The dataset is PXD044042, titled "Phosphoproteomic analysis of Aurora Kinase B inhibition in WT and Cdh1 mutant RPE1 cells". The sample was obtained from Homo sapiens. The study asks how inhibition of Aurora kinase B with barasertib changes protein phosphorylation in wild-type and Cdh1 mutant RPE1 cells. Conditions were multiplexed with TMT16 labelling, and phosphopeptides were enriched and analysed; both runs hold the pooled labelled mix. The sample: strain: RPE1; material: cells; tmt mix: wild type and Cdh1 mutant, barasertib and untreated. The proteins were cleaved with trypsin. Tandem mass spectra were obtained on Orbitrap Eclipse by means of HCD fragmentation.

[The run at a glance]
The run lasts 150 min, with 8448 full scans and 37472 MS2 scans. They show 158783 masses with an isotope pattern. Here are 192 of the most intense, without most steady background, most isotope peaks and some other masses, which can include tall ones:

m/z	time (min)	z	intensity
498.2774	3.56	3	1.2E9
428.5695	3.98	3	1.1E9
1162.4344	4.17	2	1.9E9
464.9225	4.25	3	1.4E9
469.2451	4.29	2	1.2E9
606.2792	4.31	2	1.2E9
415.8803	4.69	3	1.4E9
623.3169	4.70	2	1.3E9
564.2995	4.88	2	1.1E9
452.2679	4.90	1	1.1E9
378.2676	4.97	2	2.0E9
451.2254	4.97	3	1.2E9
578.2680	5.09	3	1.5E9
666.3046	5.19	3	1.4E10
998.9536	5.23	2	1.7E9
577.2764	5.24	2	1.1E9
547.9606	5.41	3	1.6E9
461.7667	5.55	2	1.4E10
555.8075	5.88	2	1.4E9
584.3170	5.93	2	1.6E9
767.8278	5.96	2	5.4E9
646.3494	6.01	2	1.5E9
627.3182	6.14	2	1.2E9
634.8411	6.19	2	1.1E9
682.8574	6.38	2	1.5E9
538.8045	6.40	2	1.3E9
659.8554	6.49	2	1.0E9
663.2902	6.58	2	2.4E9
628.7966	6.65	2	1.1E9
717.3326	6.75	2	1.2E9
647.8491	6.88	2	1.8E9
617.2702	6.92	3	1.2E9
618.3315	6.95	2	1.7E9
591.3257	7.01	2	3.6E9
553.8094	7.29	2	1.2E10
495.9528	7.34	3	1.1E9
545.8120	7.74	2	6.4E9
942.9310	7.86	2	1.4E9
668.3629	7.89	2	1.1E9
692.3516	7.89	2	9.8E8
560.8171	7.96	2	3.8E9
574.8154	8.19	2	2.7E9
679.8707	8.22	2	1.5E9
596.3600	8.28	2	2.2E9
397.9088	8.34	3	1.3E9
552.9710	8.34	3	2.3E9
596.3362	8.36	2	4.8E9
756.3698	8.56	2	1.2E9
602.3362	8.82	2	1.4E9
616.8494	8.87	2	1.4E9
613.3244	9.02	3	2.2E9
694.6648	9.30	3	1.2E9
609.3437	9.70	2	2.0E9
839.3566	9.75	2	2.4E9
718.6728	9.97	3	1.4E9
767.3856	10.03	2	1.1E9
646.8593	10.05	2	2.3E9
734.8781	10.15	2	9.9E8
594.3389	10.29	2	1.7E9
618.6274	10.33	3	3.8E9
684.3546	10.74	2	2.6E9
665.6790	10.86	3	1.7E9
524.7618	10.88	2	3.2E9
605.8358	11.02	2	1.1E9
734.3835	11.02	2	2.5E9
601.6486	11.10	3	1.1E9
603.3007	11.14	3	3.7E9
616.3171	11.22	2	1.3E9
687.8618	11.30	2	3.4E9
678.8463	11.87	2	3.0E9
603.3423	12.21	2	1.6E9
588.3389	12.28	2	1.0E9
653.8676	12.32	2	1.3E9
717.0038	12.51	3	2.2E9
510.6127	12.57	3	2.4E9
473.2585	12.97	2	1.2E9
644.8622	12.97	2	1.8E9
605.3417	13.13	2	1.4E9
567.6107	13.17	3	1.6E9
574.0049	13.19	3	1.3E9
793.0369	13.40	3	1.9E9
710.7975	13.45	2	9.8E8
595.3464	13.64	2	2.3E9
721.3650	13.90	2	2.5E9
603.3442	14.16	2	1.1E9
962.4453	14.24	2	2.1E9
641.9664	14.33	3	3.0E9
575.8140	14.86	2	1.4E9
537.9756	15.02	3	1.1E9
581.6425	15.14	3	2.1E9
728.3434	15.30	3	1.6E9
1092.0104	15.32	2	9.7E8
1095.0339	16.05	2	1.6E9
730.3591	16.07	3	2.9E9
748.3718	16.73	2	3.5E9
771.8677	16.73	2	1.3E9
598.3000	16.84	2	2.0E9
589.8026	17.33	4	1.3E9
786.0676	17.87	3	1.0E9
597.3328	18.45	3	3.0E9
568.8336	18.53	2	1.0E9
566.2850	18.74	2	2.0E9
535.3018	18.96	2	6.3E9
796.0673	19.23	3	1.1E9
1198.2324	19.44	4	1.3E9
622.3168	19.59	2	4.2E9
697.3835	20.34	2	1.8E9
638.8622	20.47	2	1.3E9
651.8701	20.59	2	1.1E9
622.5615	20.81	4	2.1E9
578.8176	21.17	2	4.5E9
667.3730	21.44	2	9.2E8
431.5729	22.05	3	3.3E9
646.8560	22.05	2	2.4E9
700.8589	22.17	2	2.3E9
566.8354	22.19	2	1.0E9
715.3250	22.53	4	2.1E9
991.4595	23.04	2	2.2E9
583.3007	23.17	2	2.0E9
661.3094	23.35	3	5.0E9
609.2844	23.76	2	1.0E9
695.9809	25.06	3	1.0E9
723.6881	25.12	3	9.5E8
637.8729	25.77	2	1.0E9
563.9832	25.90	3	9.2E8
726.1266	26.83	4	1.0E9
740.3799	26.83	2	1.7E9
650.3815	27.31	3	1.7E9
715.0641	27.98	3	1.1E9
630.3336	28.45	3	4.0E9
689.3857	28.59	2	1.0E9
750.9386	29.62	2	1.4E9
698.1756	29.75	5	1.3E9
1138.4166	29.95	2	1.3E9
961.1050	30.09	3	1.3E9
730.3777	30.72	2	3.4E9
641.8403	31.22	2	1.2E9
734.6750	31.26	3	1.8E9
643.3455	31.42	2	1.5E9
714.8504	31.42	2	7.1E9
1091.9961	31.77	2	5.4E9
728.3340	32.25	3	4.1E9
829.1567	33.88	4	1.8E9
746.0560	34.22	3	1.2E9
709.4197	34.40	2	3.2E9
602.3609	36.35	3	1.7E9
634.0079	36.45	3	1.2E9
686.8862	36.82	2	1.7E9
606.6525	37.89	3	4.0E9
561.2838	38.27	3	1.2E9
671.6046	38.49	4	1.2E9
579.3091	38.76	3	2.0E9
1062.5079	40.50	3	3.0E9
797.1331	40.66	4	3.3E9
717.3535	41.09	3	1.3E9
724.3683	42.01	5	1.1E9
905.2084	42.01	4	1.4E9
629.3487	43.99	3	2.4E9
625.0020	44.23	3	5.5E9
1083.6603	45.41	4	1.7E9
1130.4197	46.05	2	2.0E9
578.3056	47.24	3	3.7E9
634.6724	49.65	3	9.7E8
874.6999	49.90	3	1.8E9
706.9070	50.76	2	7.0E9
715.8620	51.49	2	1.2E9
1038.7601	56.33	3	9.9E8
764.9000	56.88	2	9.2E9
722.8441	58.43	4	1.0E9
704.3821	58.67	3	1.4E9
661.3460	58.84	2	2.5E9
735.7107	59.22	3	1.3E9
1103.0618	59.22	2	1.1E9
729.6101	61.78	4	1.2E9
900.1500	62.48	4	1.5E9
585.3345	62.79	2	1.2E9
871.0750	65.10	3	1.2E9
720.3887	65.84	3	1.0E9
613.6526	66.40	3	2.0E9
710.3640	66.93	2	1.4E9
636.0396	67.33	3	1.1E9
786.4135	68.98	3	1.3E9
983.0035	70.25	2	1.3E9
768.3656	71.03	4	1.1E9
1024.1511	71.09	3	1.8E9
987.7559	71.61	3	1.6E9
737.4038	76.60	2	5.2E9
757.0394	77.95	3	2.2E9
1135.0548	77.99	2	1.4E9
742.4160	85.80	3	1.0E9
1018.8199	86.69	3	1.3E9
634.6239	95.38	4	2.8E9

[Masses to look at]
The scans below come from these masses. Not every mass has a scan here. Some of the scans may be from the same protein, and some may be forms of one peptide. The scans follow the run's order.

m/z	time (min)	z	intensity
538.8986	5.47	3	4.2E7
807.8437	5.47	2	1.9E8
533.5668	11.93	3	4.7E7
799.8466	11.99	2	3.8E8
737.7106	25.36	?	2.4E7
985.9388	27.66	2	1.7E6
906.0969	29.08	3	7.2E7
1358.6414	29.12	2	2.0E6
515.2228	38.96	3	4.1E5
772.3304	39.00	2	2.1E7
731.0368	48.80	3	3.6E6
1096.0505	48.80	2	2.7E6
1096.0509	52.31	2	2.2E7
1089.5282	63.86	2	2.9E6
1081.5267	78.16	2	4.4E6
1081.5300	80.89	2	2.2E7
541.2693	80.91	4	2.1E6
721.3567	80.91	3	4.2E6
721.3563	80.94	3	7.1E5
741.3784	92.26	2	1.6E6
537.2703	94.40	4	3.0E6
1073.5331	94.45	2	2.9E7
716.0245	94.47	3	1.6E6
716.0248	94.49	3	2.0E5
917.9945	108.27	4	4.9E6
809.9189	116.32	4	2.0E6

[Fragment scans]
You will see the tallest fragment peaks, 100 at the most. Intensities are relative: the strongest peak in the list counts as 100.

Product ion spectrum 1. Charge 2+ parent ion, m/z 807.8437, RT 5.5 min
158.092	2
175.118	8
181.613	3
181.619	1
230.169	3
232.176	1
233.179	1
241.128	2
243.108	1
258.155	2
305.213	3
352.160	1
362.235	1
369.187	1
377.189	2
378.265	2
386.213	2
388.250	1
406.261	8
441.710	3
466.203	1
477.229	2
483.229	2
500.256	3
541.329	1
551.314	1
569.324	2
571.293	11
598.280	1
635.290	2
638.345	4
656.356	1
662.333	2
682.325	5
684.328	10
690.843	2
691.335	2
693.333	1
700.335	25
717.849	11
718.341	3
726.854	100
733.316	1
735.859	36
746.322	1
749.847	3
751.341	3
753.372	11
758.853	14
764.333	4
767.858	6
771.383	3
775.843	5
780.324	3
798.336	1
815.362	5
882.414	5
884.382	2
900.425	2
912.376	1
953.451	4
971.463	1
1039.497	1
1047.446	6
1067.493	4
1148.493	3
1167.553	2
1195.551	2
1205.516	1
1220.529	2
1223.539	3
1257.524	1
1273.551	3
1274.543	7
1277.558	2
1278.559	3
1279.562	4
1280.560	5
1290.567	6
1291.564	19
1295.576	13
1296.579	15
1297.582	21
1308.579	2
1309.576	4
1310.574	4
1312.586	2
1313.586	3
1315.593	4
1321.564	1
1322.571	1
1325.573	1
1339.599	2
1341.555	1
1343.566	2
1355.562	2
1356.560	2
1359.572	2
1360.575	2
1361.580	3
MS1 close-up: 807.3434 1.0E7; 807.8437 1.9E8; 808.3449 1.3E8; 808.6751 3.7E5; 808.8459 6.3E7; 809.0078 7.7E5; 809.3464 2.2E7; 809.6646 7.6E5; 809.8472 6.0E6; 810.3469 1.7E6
Fragment assignments: 175.118: y1 +R; 635.290: y5; 764.333: y6 +E; 406.261: b1 +[TMTpro]-T; 569.324: b2 +Y; 158.092: y1-NH3; 258.155: y2-CH4SO; 386.213: y3-CH4SO; 500.256: y4-CH4SO; 571.293: y5-CH4SO; 700.335: y6-CH4SO; 746.322: y6-H2O; 815.362: y7-CH4SO; 551.314: b2-H2O; 638.345: b3-H3PO4; 753.372: b4-H3PO4; 882.414: b5-H3PO4; 953.451: b6-H3PO4; 1067.493: b7-H3PO4; 1195.551: b8-H3PO4; 378.265: a1; 541.329: a2; 758.853: parent-H3PO4^2; 775.843: parent-CH4SO^2; 305.213: intact tag
Sequence: [TMTpro]-TYS[Phospho]DEANQM[Oxidation]R, probability 0.90

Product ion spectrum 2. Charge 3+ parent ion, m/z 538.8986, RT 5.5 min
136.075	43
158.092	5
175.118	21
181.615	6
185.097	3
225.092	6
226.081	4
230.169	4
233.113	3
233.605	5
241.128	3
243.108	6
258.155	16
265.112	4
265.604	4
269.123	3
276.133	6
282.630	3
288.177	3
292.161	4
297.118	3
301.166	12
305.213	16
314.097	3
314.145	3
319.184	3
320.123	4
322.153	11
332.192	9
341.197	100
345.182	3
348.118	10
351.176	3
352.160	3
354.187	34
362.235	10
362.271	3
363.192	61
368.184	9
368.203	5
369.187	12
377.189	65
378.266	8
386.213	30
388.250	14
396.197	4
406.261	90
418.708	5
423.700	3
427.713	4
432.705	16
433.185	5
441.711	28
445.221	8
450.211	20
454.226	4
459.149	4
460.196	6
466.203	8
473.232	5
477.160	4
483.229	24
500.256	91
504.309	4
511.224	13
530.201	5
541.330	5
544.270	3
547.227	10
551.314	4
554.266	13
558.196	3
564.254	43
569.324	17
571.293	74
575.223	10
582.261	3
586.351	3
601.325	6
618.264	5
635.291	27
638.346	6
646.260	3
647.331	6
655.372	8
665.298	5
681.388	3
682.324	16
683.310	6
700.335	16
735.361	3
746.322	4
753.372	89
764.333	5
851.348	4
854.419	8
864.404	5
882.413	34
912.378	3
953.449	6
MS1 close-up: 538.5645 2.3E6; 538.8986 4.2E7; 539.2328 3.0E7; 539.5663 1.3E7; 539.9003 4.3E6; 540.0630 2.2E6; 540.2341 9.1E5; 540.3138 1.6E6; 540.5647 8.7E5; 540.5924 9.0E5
The same neutral mass as scan 1, at another charge and at about the same time. Recurring here: that scan's b1, b2, y1, y5 and y6.
Fragment assignments: 175.118: y1 +R; 322.153: y2 +M[Oxidation]; 450.211: y3 +Q; 564.254: y4 +N; 282.630: y4^2; 635.291: y5 +A; 764.333: y6 +E; 406.261: b1 +[TMTpro]-T; 569.324: b2 +Y; 851.348: b4 +S[Phospho]D; 158.092: y1-NH3; 258.155: y2-CH4SO; 386.213: y3-CH4SO; 433.185: y3-NH3; 500.256: y4-CH4SO; 547.227: y4-NH3; 571.293: y5-CH4SO; 618.264: y5-NH3; 700.335: y6-CH4SO; 746.322: y6-H2O; 551.314: b2-H2O; 638.346: b3-H3PO4; 753.372: b4-H3PO4; 882.413: b5-H3PO4; 953.449: b6-H3PO4; 378.266: a1; 541.330: a2; 314.145: int(ANQ); 136.075: imm. Y; 305.213: intact tag
Sequence: [TMTpro]-TYS[Phospho]DEANQM[Oxidation]R, probability 0.99

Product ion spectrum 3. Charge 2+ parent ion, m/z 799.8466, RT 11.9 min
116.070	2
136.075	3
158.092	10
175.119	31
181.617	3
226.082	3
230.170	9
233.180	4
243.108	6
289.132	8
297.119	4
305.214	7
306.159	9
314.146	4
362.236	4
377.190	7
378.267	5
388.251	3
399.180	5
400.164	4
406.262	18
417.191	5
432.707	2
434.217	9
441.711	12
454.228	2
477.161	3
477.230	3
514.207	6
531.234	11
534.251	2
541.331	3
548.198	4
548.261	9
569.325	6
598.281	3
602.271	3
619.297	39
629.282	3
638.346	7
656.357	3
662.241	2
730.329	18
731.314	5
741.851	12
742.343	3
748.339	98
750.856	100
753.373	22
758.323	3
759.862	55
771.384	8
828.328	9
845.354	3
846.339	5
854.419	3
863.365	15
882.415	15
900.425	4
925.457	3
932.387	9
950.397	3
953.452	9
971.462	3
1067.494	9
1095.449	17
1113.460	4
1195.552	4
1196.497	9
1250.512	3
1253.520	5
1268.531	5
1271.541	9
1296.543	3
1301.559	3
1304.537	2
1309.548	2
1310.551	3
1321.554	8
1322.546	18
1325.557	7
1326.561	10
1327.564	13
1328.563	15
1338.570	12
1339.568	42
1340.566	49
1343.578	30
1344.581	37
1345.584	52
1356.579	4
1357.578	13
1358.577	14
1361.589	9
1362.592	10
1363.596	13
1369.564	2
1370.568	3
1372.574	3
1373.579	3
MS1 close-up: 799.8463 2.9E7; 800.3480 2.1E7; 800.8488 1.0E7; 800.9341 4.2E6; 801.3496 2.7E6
Against scan 1, this peptide measures about 15.99 Da lighter. Shared peaks include that scan's b1, b2 and y1. Shifted by that mass: scan 1's y5 to 619.297, y6 to 748.339.
Fragment assignments: 175.119: y1 +R; 306.159: y2 +M; 434.217: y3 +Q; 548.261: y4 +N; 619.297: y5 +A; 748.339: y6 +E; 863.365: y7 +D; 406.262: b1 +[TMTpro]-T; 569.325: b2 +Y; 158.092: y1-NH3; 289.132: y2-NH3; 417.191: y3-NH3; 531.234: y4-NH3; 602.271: y5-NH3; 730.329: y6-H2O; 731.314: y6-NH3; 845.354: y7-H2O; 846.339: y7-NH3; 932.387: y8-H3PO4; 1095.449: y9-H3PO4; 638.346: b3-H3PO4; 753.373: b4-H3PO4; 882.415: b5-H3PO4; 953.452: b6-H3PO4; 1067.494: b7-H3PO4; 1195.552: b8-H3PO4; 378.267: a1; 541.331: a2; 750.856: parent-H3PO4^2; 243.108: int(NQ); 314.146: int(ANQ); 136.075: imm. Y; 305.214: intact tag
Sequence: [TMTpro]-TYS[Phospho]DEANQMR, probability 0.98

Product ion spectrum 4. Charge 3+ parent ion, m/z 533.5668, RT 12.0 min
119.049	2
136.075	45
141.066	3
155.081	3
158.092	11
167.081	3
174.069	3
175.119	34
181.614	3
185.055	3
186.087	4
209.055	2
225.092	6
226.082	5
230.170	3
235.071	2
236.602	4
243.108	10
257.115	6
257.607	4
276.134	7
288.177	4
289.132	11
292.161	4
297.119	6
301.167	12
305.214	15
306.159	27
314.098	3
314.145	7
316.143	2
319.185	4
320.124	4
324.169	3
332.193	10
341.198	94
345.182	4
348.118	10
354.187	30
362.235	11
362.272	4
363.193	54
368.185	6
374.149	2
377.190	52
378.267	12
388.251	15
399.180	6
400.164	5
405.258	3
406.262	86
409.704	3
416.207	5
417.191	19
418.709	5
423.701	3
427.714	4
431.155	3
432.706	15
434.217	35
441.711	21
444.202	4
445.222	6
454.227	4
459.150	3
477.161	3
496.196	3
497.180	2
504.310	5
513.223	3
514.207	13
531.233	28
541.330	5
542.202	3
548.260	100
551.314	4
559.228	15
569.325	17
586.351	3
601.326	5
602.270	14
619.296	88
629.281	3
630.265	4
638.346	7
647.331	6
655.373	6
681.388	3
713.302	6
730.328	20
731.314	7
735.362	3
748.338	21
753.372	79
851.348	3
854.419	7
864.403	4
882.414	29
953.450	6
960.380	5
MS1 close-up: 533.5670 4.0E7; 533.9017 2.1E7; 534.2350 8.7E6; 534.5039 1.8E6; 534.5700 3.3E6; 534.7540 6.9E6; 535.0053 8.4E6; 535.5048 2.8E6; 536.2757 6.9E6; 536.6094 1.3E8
Same neutral mass as scan 3, at another charge and at about the same time. Shared peaks include that scan's b1, b2, y1, y2, y3, y4, y5 and y6.
Fragment assignments: 175.119: y1 +R; 306.159: y2 +M; 434.217: y3 +Q; 548.260: y4 +N; 619.296: y5 +A; 748.338: y6 +E; 406.262: b1 +[TMTpro]-T; 569.325: b2 +Y; 851.348: b4 +S[Phospho]D; 158.092: y1-NH3; 289.132: y2-NH3; 416.207: y3-H2O; 417.191: y3-NH3; 531.233: y4-NH3; 602.270: y5-NH3; 730.328: y6-H2O; 731.314: y6-NH3; 551.314: b2-H2O; 638.346: b3-H3PO4; 753.372: b4-H3PO4; 882.414: b5-H3PO4; 953.450: b6-H3PO4; 378.267: a1; 541.330: a2; 186.087: int(AN); 243.108: int(NQ); 314.145: int(ANQ); 374.149: int(NQM); 136.075: imm. Y; 305.214: intact tag
Sequence: [TMTpro]-TYS[Phospho]DEANQMR, probability 0.99

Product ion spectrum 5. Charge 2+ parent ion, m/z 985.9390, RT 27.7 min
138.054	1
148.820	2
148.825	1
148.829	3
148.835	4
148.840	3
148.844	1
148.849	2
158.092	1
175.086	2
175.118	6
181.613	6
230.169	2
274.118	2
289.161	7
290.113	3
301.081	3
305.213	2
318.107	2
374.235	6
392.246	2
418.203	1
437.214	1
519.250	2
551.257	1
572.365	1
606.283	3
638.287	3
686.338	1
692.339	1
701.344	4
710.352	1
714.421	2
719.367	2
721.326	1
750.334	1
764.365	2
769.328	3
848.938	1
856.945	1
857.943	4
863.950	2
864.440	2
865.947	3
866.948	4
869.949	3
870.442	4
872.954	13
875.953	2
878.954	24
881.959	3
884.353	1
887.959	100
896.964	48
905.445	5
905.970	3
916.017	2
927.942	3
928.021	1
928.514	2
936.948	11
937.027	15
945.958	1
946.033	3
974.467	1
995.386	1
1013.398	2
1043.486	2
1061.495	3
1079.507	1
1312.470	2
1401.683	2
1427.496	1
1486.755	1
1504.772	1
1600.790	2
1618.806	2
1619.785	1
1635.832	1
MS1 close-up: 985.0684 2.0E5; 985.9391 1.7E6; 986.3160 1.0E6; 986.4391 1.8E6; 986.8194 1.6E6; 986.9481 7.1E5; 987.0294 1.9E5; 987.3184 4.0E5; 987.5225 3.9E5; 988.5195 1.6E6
Fragment assignments: 175.118: y1 +R; 289.161: y3 +GG; 418.203: y4 +E; 519.250: y5 +T; 606.283: y6 +S; 719.367: y7 +L; 905.445: y8 +W; 750.334: y13^2; 158.092: y1-NH3; 974.467: y9-H3PO4; 1061.495: y10-H3PO4; 1401.683: y13-H3PO4; 551.257: b2-H2O; 638.287: b3-H2O; 714.421: b4-H3PO4; 936.948: parent-H3PO4^2; 305.213: intact tag
Sequence: [TMTpro]-S[Phospho]PSRSS[Phospho]WLSTEGGR, probability 0.65; or [TMTpro]-S[Phospho]PS[Phospho]RSSWLSTEGGR, probability 0.15; or [TMTpro]-S[Phospho]PSRS[Phospho]SWLSTEGGR, probability 0.10
The site of the modification is ambiguous.

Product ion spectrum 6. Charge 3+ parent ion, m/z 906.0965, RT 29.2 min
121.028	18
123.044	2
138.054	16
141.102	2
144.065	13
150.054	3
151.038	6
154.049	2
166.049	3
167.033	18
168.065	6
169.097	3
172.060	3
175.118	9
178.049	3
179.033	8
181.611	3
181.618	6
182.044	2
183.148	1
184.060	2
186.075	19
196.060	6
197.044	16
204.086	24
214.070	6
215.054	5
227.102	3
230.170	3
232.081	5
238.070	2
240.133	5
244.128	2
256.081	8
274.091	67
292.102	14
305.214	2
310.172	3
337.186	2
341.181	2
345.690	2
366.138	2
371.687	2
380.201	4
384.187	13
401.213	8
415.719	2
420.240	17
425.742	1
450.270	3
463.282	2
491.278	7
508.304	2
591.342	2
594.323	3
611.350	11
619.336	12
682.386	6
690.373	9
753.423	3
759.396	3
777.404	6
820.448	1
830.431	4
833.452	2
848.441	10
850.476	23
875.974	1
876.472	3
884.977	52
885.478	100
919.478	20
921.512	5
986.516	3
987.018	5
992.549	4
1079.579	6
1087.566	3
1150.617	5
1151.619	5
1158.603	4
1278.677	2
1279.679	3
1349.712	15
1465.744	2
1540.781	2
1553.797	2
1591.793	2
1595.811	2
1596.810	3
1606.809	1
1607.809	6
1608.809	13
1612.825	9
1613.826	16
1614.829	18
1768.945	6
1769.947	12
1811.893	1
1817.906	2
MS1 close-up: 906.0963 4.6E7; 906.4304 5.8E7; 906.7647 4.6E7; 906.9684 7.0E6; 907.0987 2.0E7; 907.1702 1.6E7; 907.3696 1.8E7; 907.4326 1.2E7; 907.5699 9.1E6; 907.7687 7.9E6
Fragment assignments: 175.118: y1 +R; 401.213: y3 +PE; 611.350: y5 +PL; 682.386: y6 +A; 753.423: y7 +A; 850.476: y8 +P; 425.742: y8^2; 921.512: y9 +A; 992.549: y10 +A; 1079.579: y11 +S; 1150.617: y12 +A; 1278.677: y13 +Q; 1349.712: y14 +A; 420.240: b1 +[TMTpro]-D; 491.278: b2 +A; 619.336: b3 +Q; 690.373: b4 +A; 777.404: b5 +S; 848.441: b6 +A; 919.478: b7 +A; 1087.566: b9 +PA; 1158.603: b10 +A; 384.187: y3-NH3; 594.323: y5-NH3; 833.452: y8-NH3; 759.396: b5-H2O; 830.431: b6-H2O; 463.282: a2; 591.342: a3; 820.448: a6; 138.054: HexNAc fragment oxonium; 144.065: HexNAc fragment oxonium; 168.065: HexNAc-2H2O oxonium; 186.075: HexNAc-H2O oxonium; 204.086: HexNAc oxonium; 274.091: NeuAc-H2O oxonium; 292.102: NeuAc oxonium; 366.138: HexHexNAc oxonium; 884.977: Y0^2; 986.516: Y1^2; 1768.945: Y0; 141.102: int(AP-CO); 169.097: int(AP); 227.102: int(PE); 240.133: int(AAP); 337.186: int(PAAP); 450.270: int(PAAPL); 305.214: intact tag; 885.478: Y0^2 iso1; 987.018: Y1^2 iso1; 1151.619: y12 iso1; 1279.679: y13 iso1; 1769.947: Y0 iso1
Sequence: [TMTpro]-DAQAS[Glycan:O-HexNAc1Hex1NeuAc2]AAPAAPLPER, probability 0.90

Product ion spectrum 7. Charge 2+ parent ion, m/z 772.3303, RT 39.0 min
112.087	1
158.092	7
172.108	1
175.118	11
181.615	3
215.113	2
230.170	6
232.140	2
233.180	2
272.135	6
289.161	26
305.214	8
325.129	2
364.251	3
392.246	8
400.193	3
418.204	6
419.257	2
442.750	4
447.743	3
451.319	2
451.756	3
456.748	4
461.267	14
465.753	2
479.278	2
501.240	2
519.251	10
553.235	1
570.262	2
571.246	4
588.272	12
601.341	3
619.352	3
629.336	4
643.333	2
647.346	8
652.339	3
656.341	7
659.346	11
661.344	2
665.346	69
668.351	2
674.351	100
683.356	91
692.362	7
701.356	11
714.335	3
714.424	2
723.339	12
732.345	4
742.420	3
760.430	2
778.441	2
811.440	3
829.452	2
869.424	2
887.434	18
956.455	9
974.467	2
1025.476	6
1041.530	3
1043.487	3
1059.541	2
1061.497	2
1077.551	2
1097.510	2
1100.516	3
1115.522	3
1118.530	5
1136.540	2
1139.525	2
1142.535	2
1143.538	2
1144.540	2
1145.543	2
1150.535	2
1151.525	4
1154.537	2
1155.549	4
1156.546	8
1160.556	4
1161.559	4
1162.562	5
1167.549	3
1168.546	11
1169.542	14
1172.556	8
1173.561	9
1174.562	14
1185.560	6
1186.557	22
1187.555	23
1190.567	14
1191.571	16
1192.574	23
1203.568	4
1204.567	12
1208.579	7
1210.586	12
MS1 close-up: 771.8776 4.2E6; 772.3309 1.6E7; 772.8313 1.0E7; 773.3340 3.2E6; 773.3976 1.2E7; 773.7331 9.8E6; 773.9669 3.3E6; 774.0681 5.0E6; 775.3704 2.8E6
Fragment assignments: 175.118: y1 +R; 232.140: y2 +G; 289.161: y3 +G; 418.204: y4 +E; 519.251: y5 +T; 392.246: b1 +[TMTpro]-S; 158.092: y1-NH3; 215.113: y2-NH3; 272.135: y3-NH3; 400.193: y4-H2O; 501.240: y5-H2O; 588.272: y6-H3PO4; 701.356: y7-H3PO4; 887.434: y8-H3PO4; 461.267: b2-H3PO4; 647.346: b3-H3PO4; 760.430: b4-H3PO4; 364.251: a1; 723.339: parent-H3PO4^2; 112.087: imm. R-NH3; 305.214: intact tag
Sequence: [TMTpro]-SS[Phospho]WLS[Phospho]TEGGR, probability 0.85; or [TMTpro]-S[Phospho]SWLS[Phospho]TEGGR, probability 0.10
The site of the modification is ambiguous.

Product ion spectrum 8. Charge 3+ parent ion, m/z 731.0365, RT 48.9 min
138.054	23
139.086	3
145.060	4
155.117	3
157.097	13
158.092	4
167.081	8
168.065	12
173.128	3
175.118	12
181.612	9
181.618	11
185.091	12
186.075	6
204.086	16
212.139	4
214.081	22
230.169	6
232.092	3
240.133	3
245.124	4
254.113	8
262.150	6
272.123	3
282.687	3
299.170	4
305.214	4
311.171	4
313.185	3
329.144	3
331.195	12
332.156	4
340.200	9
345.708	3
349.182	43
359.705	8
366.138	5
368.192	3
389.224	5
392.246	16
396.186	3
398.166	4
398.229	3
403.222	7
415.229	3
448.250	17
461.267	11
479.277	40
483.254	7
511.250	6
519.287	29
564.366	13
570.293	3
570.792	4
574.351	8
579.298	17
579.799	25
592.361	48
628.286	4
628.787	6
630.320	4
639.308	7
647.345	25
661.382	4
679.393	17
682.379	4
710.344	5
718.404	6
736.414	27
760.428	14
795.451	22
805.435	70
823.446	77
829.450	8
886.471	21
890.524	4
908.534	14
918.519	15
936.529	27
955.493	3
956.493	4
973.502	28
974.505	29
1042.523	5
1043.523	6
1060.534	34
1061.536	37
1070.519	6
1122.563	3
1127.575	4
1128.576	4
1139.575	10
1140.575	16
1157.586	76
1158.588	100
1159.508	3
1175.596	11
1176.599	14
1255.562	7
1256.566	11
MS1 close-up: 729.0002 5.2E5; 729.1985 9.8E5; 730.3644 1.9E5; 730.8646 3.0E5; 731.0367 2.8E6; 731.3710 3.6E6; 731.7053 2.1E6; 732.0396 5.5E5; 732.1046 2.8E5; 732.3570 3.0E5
Fragment assignments: 175.118: y1 +R; 262.150: y2 +S; 349.182: y3 +S; 448.250: y4 +V; 519.287: y5 +A; 647.345: y6 +Q; 760.428: y7 +L; 1255.562: y12; 628.286: y12^2; 392.246: b1 +[TMTpro]-S; 479.277: b2 +S; 592.361: b3 +I; 679.393: b4 +S; 736.414: b5 +G; 823.446: b6 +S; 936.529: b7 +L; 158.092: y1-NH3; 245.124: y2-NH3; 332.156: y3-NH3; 630.320: y6-NH3; 829.450: y8-H3PO4; 415.229: y8-H3PO4^2; 886.471: y9-H3PO4; 973.502: y10-H3PO4; 1060.534: y11-H3PO4; 1157.586: y12-H3PO4; 579.298: y12-H3PO4^2; 461.267: b2-H2O; 574.351: b3-H2O; 661.382: b4-H2O; 718.404: b5-H2O; 805.435: b6-H2O; 918.519: b7-H2O; 564.366: a3; 795.451: a6; 908.534: a7; 145.060: int(SG); 157.097: int(PS-CO); 167.081: int(PS-H2O); 185.091: int(PS); 214.081: int(SGS-H2O); 232.092: int(SGS); 254.113: int(PSS-H2O); 272.123: int(PSS); 299.170: int(QAV); 313.185: int(LQA); 329.144: int(PSSG); 305.214: intact tag; 579.799: y12-H3PO4^2 iso1; 628.787: y12^2 iso1; 974.505: y10-H3PO4 iso1; 1061.536: y11-H3PO4 iso1; 1158.588: y12-H3PO4 iso1
Sequence: [TMTpro]-SSISGSLPSSGS[Phospho]LQAVSSR, probability 0.98

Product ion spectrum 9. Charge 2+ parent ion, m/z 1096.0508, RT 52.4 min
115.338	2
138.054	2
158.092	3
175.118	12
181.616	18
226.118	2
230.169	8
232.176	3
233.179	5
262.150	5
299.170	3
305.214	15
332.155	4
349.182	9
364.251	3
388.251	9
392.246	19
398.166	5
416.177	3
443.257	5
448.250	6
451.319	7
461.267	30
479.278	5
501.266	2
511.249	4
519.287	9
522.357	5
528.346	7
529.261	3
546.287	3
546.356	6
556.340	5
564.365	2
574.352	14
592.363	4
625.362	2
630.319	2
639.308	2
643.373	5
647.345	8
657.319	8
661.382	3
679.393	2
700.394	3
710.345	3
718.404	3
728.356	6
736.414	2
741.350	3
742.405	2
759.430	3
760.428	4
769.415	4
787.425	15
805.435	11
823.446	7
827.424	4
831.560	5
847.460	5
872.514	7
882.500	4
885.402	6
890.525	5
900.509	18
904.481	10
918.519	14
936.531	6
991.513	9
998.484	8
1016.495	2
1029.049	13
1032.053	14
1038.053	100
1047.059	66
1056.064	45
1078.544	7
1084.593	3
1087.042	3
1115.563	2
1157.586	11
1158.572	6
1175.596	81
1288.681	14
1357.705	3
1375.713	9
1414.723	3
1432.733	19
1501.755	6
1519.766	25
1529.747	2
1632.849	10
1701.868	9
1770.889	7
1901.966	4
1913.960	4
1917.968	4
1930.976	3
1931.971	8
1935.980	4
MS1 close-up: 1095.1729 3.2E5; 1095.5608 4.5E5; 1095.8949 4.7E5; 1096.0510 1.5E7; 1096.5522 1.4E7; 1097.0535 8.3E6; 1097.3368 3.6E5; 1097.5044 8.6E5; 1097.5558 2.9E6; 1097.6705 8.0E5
The same neutral mass as scan 8, at another charge, but 4 min later. A modification may sit on another residue here, which would move the fragments between the two sites. Shared peaks include scan 8's b1, y1, y2, y3, y4, y5, y6 and y7.
Fragment assignments: 175.118: y1 +R; 262.150: y2 +S; 349.182: y3 +S; 448.250: y4 +V; 519.287: y5 +A; 647.345: y6 +Q; 760.428: y7 +L; 847.460: y8 +S; 904.481: y9 +G; 991.513: y10 +S; 1078.544: y11 +S; 1175.596: y12 +P; 1288.681: y13 +L; 1375.713: y14 +S; 1432.733: y15 +G; 1519.766: y16 +S; 1632.849: y17 +I; 392.246: b1 +[TMTpro]-S; 1016.495: b7; 158.092: y1-NH3; 332.155: y3-NH3; 630.319: y6-NH3; 1157.586: y12-H2O; 1158.572: y12-NH3; 1357.705: y14-H2O; 1414.723: y15-H2O; 1501.755: y16-H2O; 1701.868: y18-H3PO4; 461.267: b2-H3PO4; 574.352: b3-H3PO4; 661.382: b4-H3PO4; 741.350: b4-H2O; 718.404: b5-H3PO4; 805.435: b6-H3PO4; 885.402: b6-H2O; 918.519: b7-H3PO4; 998.484: b7-H2O; 364.251: a1; 1047.059: parent-H3PO4^2; 1087.042: parent-H2O^2; 299.170: int(QAV); 416.177: int(PSSGS); 529.261: int(PSSGSL); 305.214: intact tag
Sequence: [TMTpro]-SS[Phospho]ISGSLPSSGSLQAVSSR, probability 0.80; or [TMTpro]-SSIS[Phospho]GSLPSSGSLQAVSSR, probability 0.20
The site of the modification is ambiguous.

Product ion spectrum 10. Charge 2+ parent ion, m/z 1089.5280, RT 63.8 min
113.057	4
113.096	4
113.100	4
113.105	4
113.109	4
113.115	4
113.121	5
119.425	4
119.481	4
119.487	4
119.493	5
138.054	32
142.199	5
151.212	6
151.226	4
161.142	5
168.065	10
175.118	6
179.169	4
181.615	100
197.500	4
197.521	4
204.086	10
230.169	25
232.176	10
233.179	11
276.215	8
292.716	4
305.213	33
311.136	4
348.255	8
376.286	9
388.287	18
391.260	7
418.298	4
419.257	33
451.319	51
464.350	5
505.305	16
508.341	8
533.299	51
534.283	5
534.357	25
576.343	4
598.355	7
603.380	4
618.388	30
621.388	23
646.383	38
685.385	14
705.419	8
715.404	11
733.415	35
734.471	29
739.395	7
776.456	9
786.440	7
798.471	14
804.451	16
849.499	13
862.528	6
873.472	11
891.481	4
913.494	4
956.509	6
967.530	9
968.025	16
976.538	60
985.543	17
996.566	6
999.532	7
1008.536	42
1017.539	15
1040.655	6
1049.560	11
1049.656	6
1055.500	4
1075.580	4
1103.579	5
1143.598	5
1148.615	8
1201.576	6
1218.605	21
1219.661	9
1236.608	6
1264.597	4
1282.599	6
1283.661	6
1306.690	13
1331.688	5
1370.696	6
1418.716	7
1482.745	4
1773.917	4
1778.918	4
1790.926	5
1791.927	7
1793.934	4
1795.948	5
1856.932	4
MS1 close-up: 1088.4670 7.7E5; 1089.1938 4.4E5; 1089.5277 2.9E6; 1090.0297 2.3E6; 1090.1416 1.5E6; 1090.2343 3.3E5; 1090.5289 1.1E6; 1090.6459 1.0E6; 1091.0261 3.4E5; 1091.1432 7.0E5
Fragment assignments: 451.319: y1 +K[TMTpro]; 598.355: y2 +M[Oxidation]; 685.385: y3 +S; 798.471: y4 +L; 913.494: y5 +D; 419.257: b1 +[TMTpro]-N; 533.299: b2 +N; 646.383: b3 +L; 733.415: b4 +S; 804.451: b5 +A; 534.357: y2-CH4SO; 621.388: y3-CH4SO; 734.471: y4-CH4SO; 849.499: y5-CH4SO; 996.566: y6-CH4SO; 1143.598: y7-CH4SO; 715.404: b4-H2O; 786.440: b5-H2O; 873.472: b6-H3PO4; 1282.599: b9-H3PO4; 391.260: a1; 505.305: a2; 618.388: a3; 705.419: a4; 776.456: a5; 305.213: intact tag
Sequence: [TMTpro]-NNLSAS[Phospho]M[Oxidation]FDLSM[Oxidation]K[TMTpro], probability 0.99

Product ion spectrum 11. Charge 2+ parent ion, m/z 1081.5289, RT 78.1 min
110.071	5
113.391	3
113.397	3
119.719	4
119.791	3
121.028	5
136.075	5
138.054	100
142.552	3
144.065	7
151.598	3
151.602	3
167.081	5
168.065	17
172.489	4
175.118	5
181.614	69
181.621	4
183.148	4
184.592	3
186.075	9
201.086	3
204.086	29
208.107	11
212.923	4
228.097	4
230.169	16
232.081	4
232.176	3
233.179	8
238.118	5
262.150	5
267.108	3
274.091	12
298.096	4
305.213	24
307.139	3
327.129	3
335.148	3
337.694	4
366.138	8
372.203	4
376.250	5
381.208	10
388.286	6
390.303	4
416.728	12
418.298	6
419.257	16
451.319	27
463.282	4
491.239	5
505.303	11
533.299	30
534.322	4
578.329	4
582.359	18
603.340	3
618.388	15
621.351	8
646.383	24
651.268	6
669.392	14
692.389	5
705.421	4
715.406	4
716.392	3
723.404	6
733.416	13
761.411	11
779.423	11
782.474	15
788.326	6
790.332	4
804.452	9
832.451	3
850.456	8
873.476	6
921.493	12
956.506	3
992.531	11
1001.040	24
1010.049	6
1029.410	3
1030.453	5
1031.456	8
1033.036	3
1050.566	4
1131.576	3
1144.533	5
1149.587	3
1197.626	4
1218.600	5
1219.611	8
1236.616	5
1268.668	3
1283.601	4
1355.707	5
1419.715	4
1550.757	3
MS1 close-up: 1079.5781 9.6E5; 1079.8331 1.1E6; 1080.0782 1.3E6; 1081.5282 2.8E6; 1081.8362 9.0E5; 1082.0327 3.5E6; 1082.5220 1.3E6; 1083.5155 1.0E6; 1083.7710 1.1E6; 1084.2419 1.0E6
Against scan 10, the neutral mass is about 16.00 Da lighter. Recurring here: scan 10's b1, b2, b3, b4, b5 and y1. Moved by the same mass: scan 10's y2 to 582.359, y3 to 669.392, y4 to 782.474.
Fragment assignments: 451.319: y1 +K[TMTpro]; 582.359: y2 +M; 669.392: y3 +S; 782.474: y4 +L; 419.257: b1 +[TMTpro]-N; 533.299: b2 +N; 646.383: b3 +L; 733.416: b4 +S; 804.452: b5 +A; 715.406: b4-H2O; 716.392: b4-NH3; 873.476: b6-H3PO4; 505.303: a2; 618.388: a3; 705.421: a4; 305.213: intact tag
Sequence: [TMTpro]-NNLSAS[Phospho]M[Oxidation]FDLSMK[TMTpro], probability 0.99

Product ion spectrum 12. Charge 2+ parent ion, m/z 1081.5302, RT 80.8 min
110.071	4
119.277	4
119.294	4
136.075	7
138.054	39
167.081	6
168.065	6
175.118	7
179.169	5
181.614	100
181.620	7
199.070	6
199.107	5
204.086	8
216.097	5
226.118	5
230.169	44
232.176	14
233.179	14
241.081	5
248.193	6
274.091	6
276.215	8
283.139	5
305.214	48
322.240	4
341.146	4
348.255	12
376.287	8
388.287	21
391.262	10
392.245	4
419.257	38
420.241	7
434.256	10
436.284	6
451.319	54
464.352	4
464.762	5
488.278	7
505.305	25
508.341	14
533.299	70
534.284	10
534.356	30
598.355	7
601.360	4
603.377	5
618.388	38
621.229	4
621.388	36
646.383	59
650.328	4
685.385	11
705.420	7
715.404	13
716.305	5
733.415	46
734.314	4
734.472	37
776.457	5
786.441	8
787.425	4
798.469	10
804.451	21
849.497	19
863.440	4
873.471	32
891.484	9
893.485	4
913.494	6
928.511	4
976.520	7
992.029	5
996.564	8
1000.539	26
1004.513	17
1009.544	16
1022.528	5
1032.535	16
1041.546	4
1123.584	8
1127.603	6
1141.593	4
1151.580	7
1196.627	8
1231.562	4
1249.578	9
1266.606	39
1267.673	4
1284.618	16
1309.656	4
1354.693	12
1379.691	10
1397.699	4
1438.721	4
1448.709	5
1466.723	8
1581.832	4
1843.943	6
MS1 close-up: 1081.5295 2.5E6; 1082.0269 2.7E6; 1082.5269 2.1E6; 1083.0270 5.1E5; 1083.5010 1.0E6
The same precursor as scan 11, but 3 min later. A modification may sit on another residue here, which would move the fragments between the two sites. The peaks in common include that scan's b1, b2, b3, b4, b5 and y1.
Fragment assignments: 451.319: y1 +K[TMTpro]; 598.355: y2 +M[Oxidation]; 685.385: y3 +S; 798.469: y4 +L; 913.494: y5 +D; 419.257: b1 +[TMTpro]-N; 533.299: b2 +N; 646.383: b3 +L; 733.415: b4 +S; 804.451: b5 +A; 534.356: y2-CH4SO; 621.388: y3-CH4SO; 734.472: y4-CH4SO; 849.497: y5-CH4SO; 996.564: y6-CH4SO; 1127.603: y7-CH4SO; 715.404: b4-H2O; 786.441: b5-H2O; 787.425: b5-NH3; 873.471: b6-H3PO4; 1004.513: b7-H3PO4; 1151.580: b8-H3PO4; 1266.606: b9-H3PO4; 1379.691: b10-H3PO4; 1466.723: b11-H3PO4; 391.262: a1; 505.305: a2; 618.388: a3; 705.420: a4; 776.457: a5; 1032.535: parent-H3PO4^2; 305.214: intact tag
Sequence: [TMTpro]-NNLSAS[Phospho]MFDLSM[Oxidation]K[TMTpro], probability 0.99

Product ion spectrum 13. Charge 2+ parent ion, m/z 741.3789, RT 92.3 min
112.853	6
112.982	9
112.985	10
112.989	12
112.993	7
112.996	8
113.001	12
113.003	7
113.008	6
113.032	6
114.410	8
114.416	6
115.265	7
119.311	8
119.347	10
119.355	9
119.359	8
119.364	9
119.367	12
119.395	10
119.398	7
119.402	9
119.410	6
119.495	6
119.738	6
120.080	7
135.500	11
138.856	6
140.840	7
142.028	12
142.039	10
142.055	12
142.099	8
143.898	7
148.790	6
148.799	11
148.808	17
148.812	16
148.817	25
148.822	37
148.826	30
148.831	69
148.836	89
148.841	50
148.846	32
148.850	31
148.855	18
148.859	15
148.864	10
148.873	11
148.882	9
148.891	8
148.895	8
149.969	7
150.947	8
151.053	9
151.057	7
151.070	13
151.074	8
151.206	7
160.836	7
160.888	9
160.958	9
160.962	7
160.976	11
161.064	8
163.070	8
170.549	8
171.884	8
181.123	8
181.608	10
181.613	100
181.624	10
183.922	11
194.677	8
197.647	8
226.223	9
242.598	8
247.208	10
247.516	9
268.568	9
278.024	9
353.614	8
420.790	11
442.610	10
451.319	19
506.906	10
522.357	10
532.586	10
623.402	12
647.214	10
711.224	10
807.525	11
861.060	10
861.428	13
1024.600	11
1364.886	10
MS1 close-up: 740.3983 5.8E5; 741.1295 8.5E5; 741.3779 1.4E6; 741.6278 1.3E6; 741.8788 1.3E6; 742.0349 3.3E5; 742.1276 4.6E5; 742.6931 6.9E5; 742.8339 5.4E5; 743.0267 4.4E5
Fragment assignments: no assignments
Sequence: no reliable match

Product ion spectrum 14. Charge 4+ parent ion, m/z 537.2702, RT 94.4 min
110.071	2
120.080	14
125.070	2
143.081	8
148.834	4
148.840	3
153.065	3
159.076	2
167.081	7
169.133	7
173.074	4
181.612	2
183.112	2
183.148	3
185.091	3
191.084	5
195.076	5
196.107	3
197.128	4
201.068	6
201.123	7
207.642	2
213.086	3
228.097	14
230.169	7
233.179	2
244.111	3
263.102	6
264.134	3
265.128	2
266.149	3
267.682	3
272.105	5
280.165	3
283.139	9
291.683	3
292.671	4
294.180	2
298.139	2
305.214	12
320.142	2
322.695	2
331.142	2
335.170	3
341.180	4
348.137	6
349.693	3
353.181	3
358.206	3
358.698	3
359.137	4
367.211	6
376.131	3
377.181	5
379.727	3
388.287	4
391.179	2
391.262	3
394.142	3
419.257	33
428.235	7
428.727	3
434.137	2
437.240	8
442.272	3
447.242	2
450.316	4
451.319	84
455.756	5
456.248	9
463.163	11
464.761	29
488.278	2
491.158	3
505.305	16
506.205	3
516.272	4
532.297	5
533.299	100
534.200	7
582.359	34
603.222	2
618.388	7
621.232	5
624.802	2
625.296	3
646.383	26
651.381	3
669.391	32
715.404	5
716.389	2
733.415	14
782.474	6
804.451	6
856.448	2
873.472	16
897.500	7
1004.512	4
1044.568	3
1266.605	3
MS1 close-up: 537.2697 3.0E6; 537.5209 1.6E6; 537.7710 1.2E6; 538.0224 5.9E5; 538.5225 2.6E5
Relative to scan 11, this peptide measures about 15.99 Da lighter. Recurring here: that scan's b2, b3, b4, b5, y1, y2, y3 and y4.
Fragment assignments: 451.319: y1 +K[TMTpro]; 582.359: y2 +M; 291.683: y2^2; 669.391: y3 +S; 782.474: y4 +L; 897.500: y5 +D; 1044.568: y6 +F; 419.257: b1 +[TMTpro]-N; 533.299: b2 +N; 646.383: b3 +L; 733.415: b4 +S; 804.451: b5 +A; 651.381: y3-H2O; 516.272: b2-NH3; 715.404: b4-H2O; 716.389: b4-NH3; 873.472: b6-H3PO4; 1004.512: b7-H3PO4; 1266.605: b9-H3PO4; 391.262: a1; 505.305: a2; 618.388: a3; 159.076: int(SA); 183.112: int(LS-H2O); 201.123: int(LS); 263.102: int(FD); 394.142: int(MFD); 120.080: imm. F; 305.214: intact tag
Sequence: [TMTpro]-NNLSAS[Phospho]MFDLSMK[TMTpro], probability 0.99

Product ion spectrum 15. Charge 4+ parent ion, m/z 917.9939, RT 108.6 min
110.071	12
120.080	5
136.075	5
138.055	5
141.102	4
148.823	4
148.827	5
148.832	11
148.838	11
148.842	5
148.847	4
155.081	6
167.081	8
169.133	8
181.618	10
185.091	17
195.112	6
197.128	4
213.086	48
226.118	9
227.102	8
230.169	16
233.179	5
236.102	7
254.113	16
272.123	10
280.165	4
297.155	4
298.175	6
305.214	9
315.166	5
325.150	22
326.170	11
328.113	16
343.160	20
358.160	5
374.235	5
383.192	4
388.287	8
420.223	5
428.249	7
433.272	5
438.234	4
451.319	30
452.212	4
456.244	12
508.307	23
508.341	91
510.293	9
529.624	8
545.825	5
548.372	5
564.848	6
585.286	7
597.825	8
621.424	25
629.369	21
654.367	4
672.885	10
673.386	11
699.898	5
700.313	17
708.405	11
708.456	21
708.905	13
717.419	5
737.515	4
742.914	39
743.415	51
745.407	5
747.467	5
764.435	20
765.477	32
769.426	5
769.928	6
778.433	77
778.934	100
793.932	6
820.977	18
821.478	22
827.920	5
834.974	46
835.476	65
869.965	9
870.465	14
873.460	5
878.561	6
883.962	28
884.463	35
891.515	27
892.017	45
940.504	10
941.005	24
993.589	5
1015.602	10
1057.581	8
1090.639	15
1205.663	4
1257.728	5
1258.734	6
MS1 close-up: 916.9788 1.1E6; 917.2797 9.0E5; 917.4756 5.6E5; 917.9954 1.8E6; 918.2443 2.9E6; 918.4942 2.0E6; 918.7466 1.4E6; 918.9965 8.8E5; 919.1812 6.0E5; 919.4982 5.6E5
Fragment assignments: 451.319: y1 +K[TMTpro]; 508.341: y2 +G; 621.424: y3 +L; 708.456: y4 +S; 765.477: y5 +G; 878.561: y6 +L; 993.589: y7 +D; 1090.639: y8 +P; 545.825: y8^2; 1205.663: y9 +D; 737.515: b1 +[TMTpro]-K[TMTpro]; 1015.602: b3 +YD; 508.307: b3^2; 564.848: b4^2 +L; 1257.728: b5 +E; 629.369: b5^2; 672.885: b6^2 +S; 708.405: b7^2 +A; 883.962: b10^2 +S[Phospho]AI; 940.504: b11^2 +L; 747.467: y5-H2O; 374.235: y5-H2O^2; 742.914: b8-H3PO4^2; 778.433: b9-H3PO4^2; 834.974: b10-H3PO4^2; 891.515: b11-H3PO4^2; 254.113: int(PSS-H2O); 272.123: int(PSS); 280.165: int(LPS-H2O); 298.175: int(LPS); 315.166: int(GSLG); 326.170: int(PDL); 328.113: int(DPD); 343.160: int(PSSA); 358.160: int(DLE); 383.192: int(PDLG); 456.244: int(PSSAI); 585.286: int(PSSAIE); 136.075: imm. Y; 305.214: intact tag; 673.386: b6^2 iso1; 708.905: b7^2 iso1; 743.415: b8-H3PO4^2 iso1; 778.934: b9-H3PO4^2 iso1; 835.476: b10-H3PO4^2 iso1; 884.463: b10^2 iso1; 892.017: b11-H3PO4^2 iso1; 1258.734: b5 iso1
Sequence: [TMTpro]-K[TMTpro]YDLESAS[Phospho]AILPSSAIEDPDLGSLGK[TMTpro], probability 0.98

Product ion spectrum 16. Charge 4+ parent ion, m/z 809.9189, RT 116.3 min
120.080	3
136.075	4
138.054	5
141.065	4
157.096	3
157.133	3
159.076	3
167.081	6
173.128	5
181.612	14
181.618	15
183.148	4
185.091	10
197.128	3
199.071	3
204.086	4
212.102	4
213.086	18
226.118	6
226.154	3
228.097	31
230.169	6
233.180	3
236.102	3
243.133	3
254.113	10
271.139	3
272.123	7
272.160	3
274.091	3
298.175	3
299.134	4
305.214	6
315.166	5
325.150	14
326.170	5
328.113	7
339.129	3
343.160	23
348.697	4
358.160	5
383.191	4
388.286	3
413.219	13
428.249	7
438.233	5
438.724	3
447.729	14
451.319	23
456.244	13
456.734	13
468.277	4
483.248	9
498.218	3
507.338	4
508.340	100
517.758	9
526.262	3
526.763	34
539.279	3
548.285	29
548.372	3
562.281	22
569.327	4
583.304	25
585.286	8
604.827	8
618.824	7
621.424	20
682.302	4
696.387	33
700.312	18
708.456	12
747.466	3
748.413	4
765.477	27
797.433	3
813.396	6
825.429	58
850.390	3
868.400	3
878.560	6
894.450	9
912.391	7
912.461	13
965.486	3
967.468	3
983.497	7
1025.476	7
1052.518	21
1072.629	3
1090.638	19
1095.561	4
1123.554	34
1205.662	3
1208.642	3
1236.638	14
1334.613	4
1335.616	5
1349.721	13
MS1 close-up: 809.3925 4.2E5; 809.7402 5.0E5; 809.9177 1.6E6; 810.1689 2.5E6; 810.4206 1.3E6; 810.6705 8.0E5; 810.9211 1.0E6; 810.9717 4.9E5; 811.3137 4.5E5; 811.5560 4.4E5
Relative to scan 15, the neutral mass is about 432.30 Da lighter. The peaks in common include that scan's y1, y2, y3, y4, y5, y6, y8 and y9. Moved by the same mass: scan 15's b3 to 583.304 (b2 here), b5 to 825.429 (b4 here).
Fragment assignments: 451.319: y1 +K[TMTpro]; 508.340: y2 +G; 621.424: y3 +L; 708.456: y4 +S; 765.477: y5 +G; 878.560: y6 +L; 1090.638: y8 +PD; 1205.662: y9 +D; 468.277: b1 +[TMTpro]-Y; 583.304: b2 +D; 696.387: b3 +L; 825.429: b4 +E; 912.461: b5 +S; 983.497: b6 +A; 1334.613: b9 +S[Phospho]AI; 747.466: y5-H2O; 1072.629: y8-H2O; 894.450: b5-H2O; 965.486: b6-H2O; 1052.518: b7-H3PO4; 1123.554: b8-H3PO4; 1236.638: b9-H3PO4; 1349.721: b10-H3PO4; 797.433: a4; 141.065: int(SA-H2O); 157.096: int(PS-CO); 159.076: int(SA); 167.081: int(PS-H2O); 185.091: int(PS); 213.086: int(DP); 243.133: int(LE); 254.113: int(PSS-H2O); 272.123: int(PSS); 272.160: int(SAI); 298.175: int(LPS); 315.166: int(GSLG); 326.170: int(PDL); 328.113: int(DPD); 343.160: int(PSSA); 358.160: int(DLE); 383.191: int(PDLG); 456.244: int(PSSAI); 585.286: int(PSSAIE); 136.075: imm. Y; 305.214: intact tag; 1335.616: b9 iso1
Sequence: [TMTpro]-YDLESAS[Phospho]AILPSSAIEDPDLGSLGK[TMTpro], probability 0.98

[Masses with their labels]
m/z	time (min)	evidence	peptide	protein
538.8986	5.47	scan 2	[TMTpro]-TYS[Phospho]DEANQM[Oxidation]R	RAB11FIP5
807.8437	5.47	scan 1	[TMTpro]-TYS[Phospho]DEANQM[Oxidation]R	RAB11FIP5
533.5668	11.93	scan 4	[TMTpro]-TYS[Phospho]DEANQMR	RAB11FIP5
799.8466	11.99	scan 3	[TMTpro]-TYS[Phospho]DEANQMR	RAB11FIP5
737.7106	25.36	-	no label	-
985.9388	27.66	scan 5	[TMTpro]-S[Phospho]PSRSS[Phospho]WLSTEGGR (site uncertain)	RAB11FIP5
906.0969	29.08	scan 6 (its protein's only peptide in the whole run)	[TMTpro]-DAQAS[Glycan:O-HexNAc1Hex1NeuAc2]AAPAAPLPER	SLC29A1 (rests on one peptide)
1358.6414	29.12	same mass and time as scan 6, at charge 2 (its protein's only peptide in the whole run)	[TMTpro]-DAQAS[Glycan:O-HexNAc1Hex1NeuAc2]AAPAAPLPER	SLC29A1 (rests on one peptide)
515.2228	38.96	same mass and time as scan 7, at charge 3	[TMTpro]-SS[Phospho]WLS[Phospho]TEGGR (site uncertain)	RAB11FIP5
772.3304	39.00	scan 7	[TMTpro]-SS[Phospho]WLS[Phospho]TEGGR (site uncertain)	RAB11FIP5
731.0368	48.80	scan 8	[TMTpro]-SSISGSLPSSGS[Phospho]LQAVSSR	RAB11FIP5
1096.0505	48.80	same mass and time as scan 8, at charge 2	[TMTpro]-SSISGSLPSSGS[Phospho]LQAVSSR	RAB11FIP5
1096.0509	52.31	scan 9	[TMTpro]-SS[Phospho]ISGSLPSSGSLQAVSSR (site uncertain)	RAB11FIP5
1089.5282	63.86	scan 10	[TMTpro]-NNLSAS[Phospho]M[Oxidation]FDLSM[Oxidation]K[TMTpro]	RAB11FIP5
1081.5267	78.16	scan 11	[TMTpro]-NNLSAS[Phospho]M[Oxidation]FDLSMK[TMTpro]	RAB11FIP5
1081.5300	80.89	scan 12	[TMTpro]-NNLSAS[Phospho]MFDLSM[Oxidation]K[TMTpro]	RAB11FIP5
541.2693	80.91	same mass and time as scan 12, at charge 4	[TMTpro]-NNLSAS[Phospho]MFDLSM[Oxidation]K[TMTpro]	RAB11FIP5
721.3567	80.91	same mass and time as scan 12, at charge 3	[TMTpro]-NNLSAS[Phospho]MFDLSM[Oxidation]K[TMTpro]	RAB11FIP5
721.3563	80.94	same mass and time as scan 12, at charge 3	[TMTpro]-NNLSAS[Phospho]MFDLSM[Oxidation]K[TMTpro]	RAB11FIP5
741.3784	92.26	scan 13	no label	-
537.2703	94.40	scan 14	[TMTpro]-NNLSAS[Phospho]MFDLSMK[TMTpro]	RAB11FIP5
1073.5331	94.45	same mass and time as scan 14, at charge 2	[TMTpro]-NNLSAS[Phospho]MFDLSMK[TMTpro]	RAB11FIP5
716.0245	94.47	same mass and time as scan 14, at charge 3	[TMTpro]-NNLSAS[Phospho]MFDLSMK[TMTpro]	RAB11FIP5
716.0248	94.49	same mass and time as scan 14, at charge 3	[TMTpro]-NNLSAS[Phospho]MFDLSMK[TMTpro]	RAB11FIP5
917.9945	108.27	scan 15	[TMTpro]-K[TMTpro]YDLESAS[Phospho]AILPSSAIEDPDLGSLGK[TMTpro]	RAB11FIP5
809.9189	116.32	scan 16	[TMTpro]-YDLESAS[Phospho]AILPSSAIEDPDLGSLGK[TMTpro]	RAB11FIP5

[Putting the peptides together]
- Scans 1, 2, 3, 4, 5, 7, 8, 9, 10, 11, 12, 14, 15 and 16: 7 peptides of Rab11 family-interacting protein 5 (RAB11FIP5, Q9BXF6). These scans cover residues 171-183, 202-227, 278-291, 305-314 and 356-374 of its 653 residues.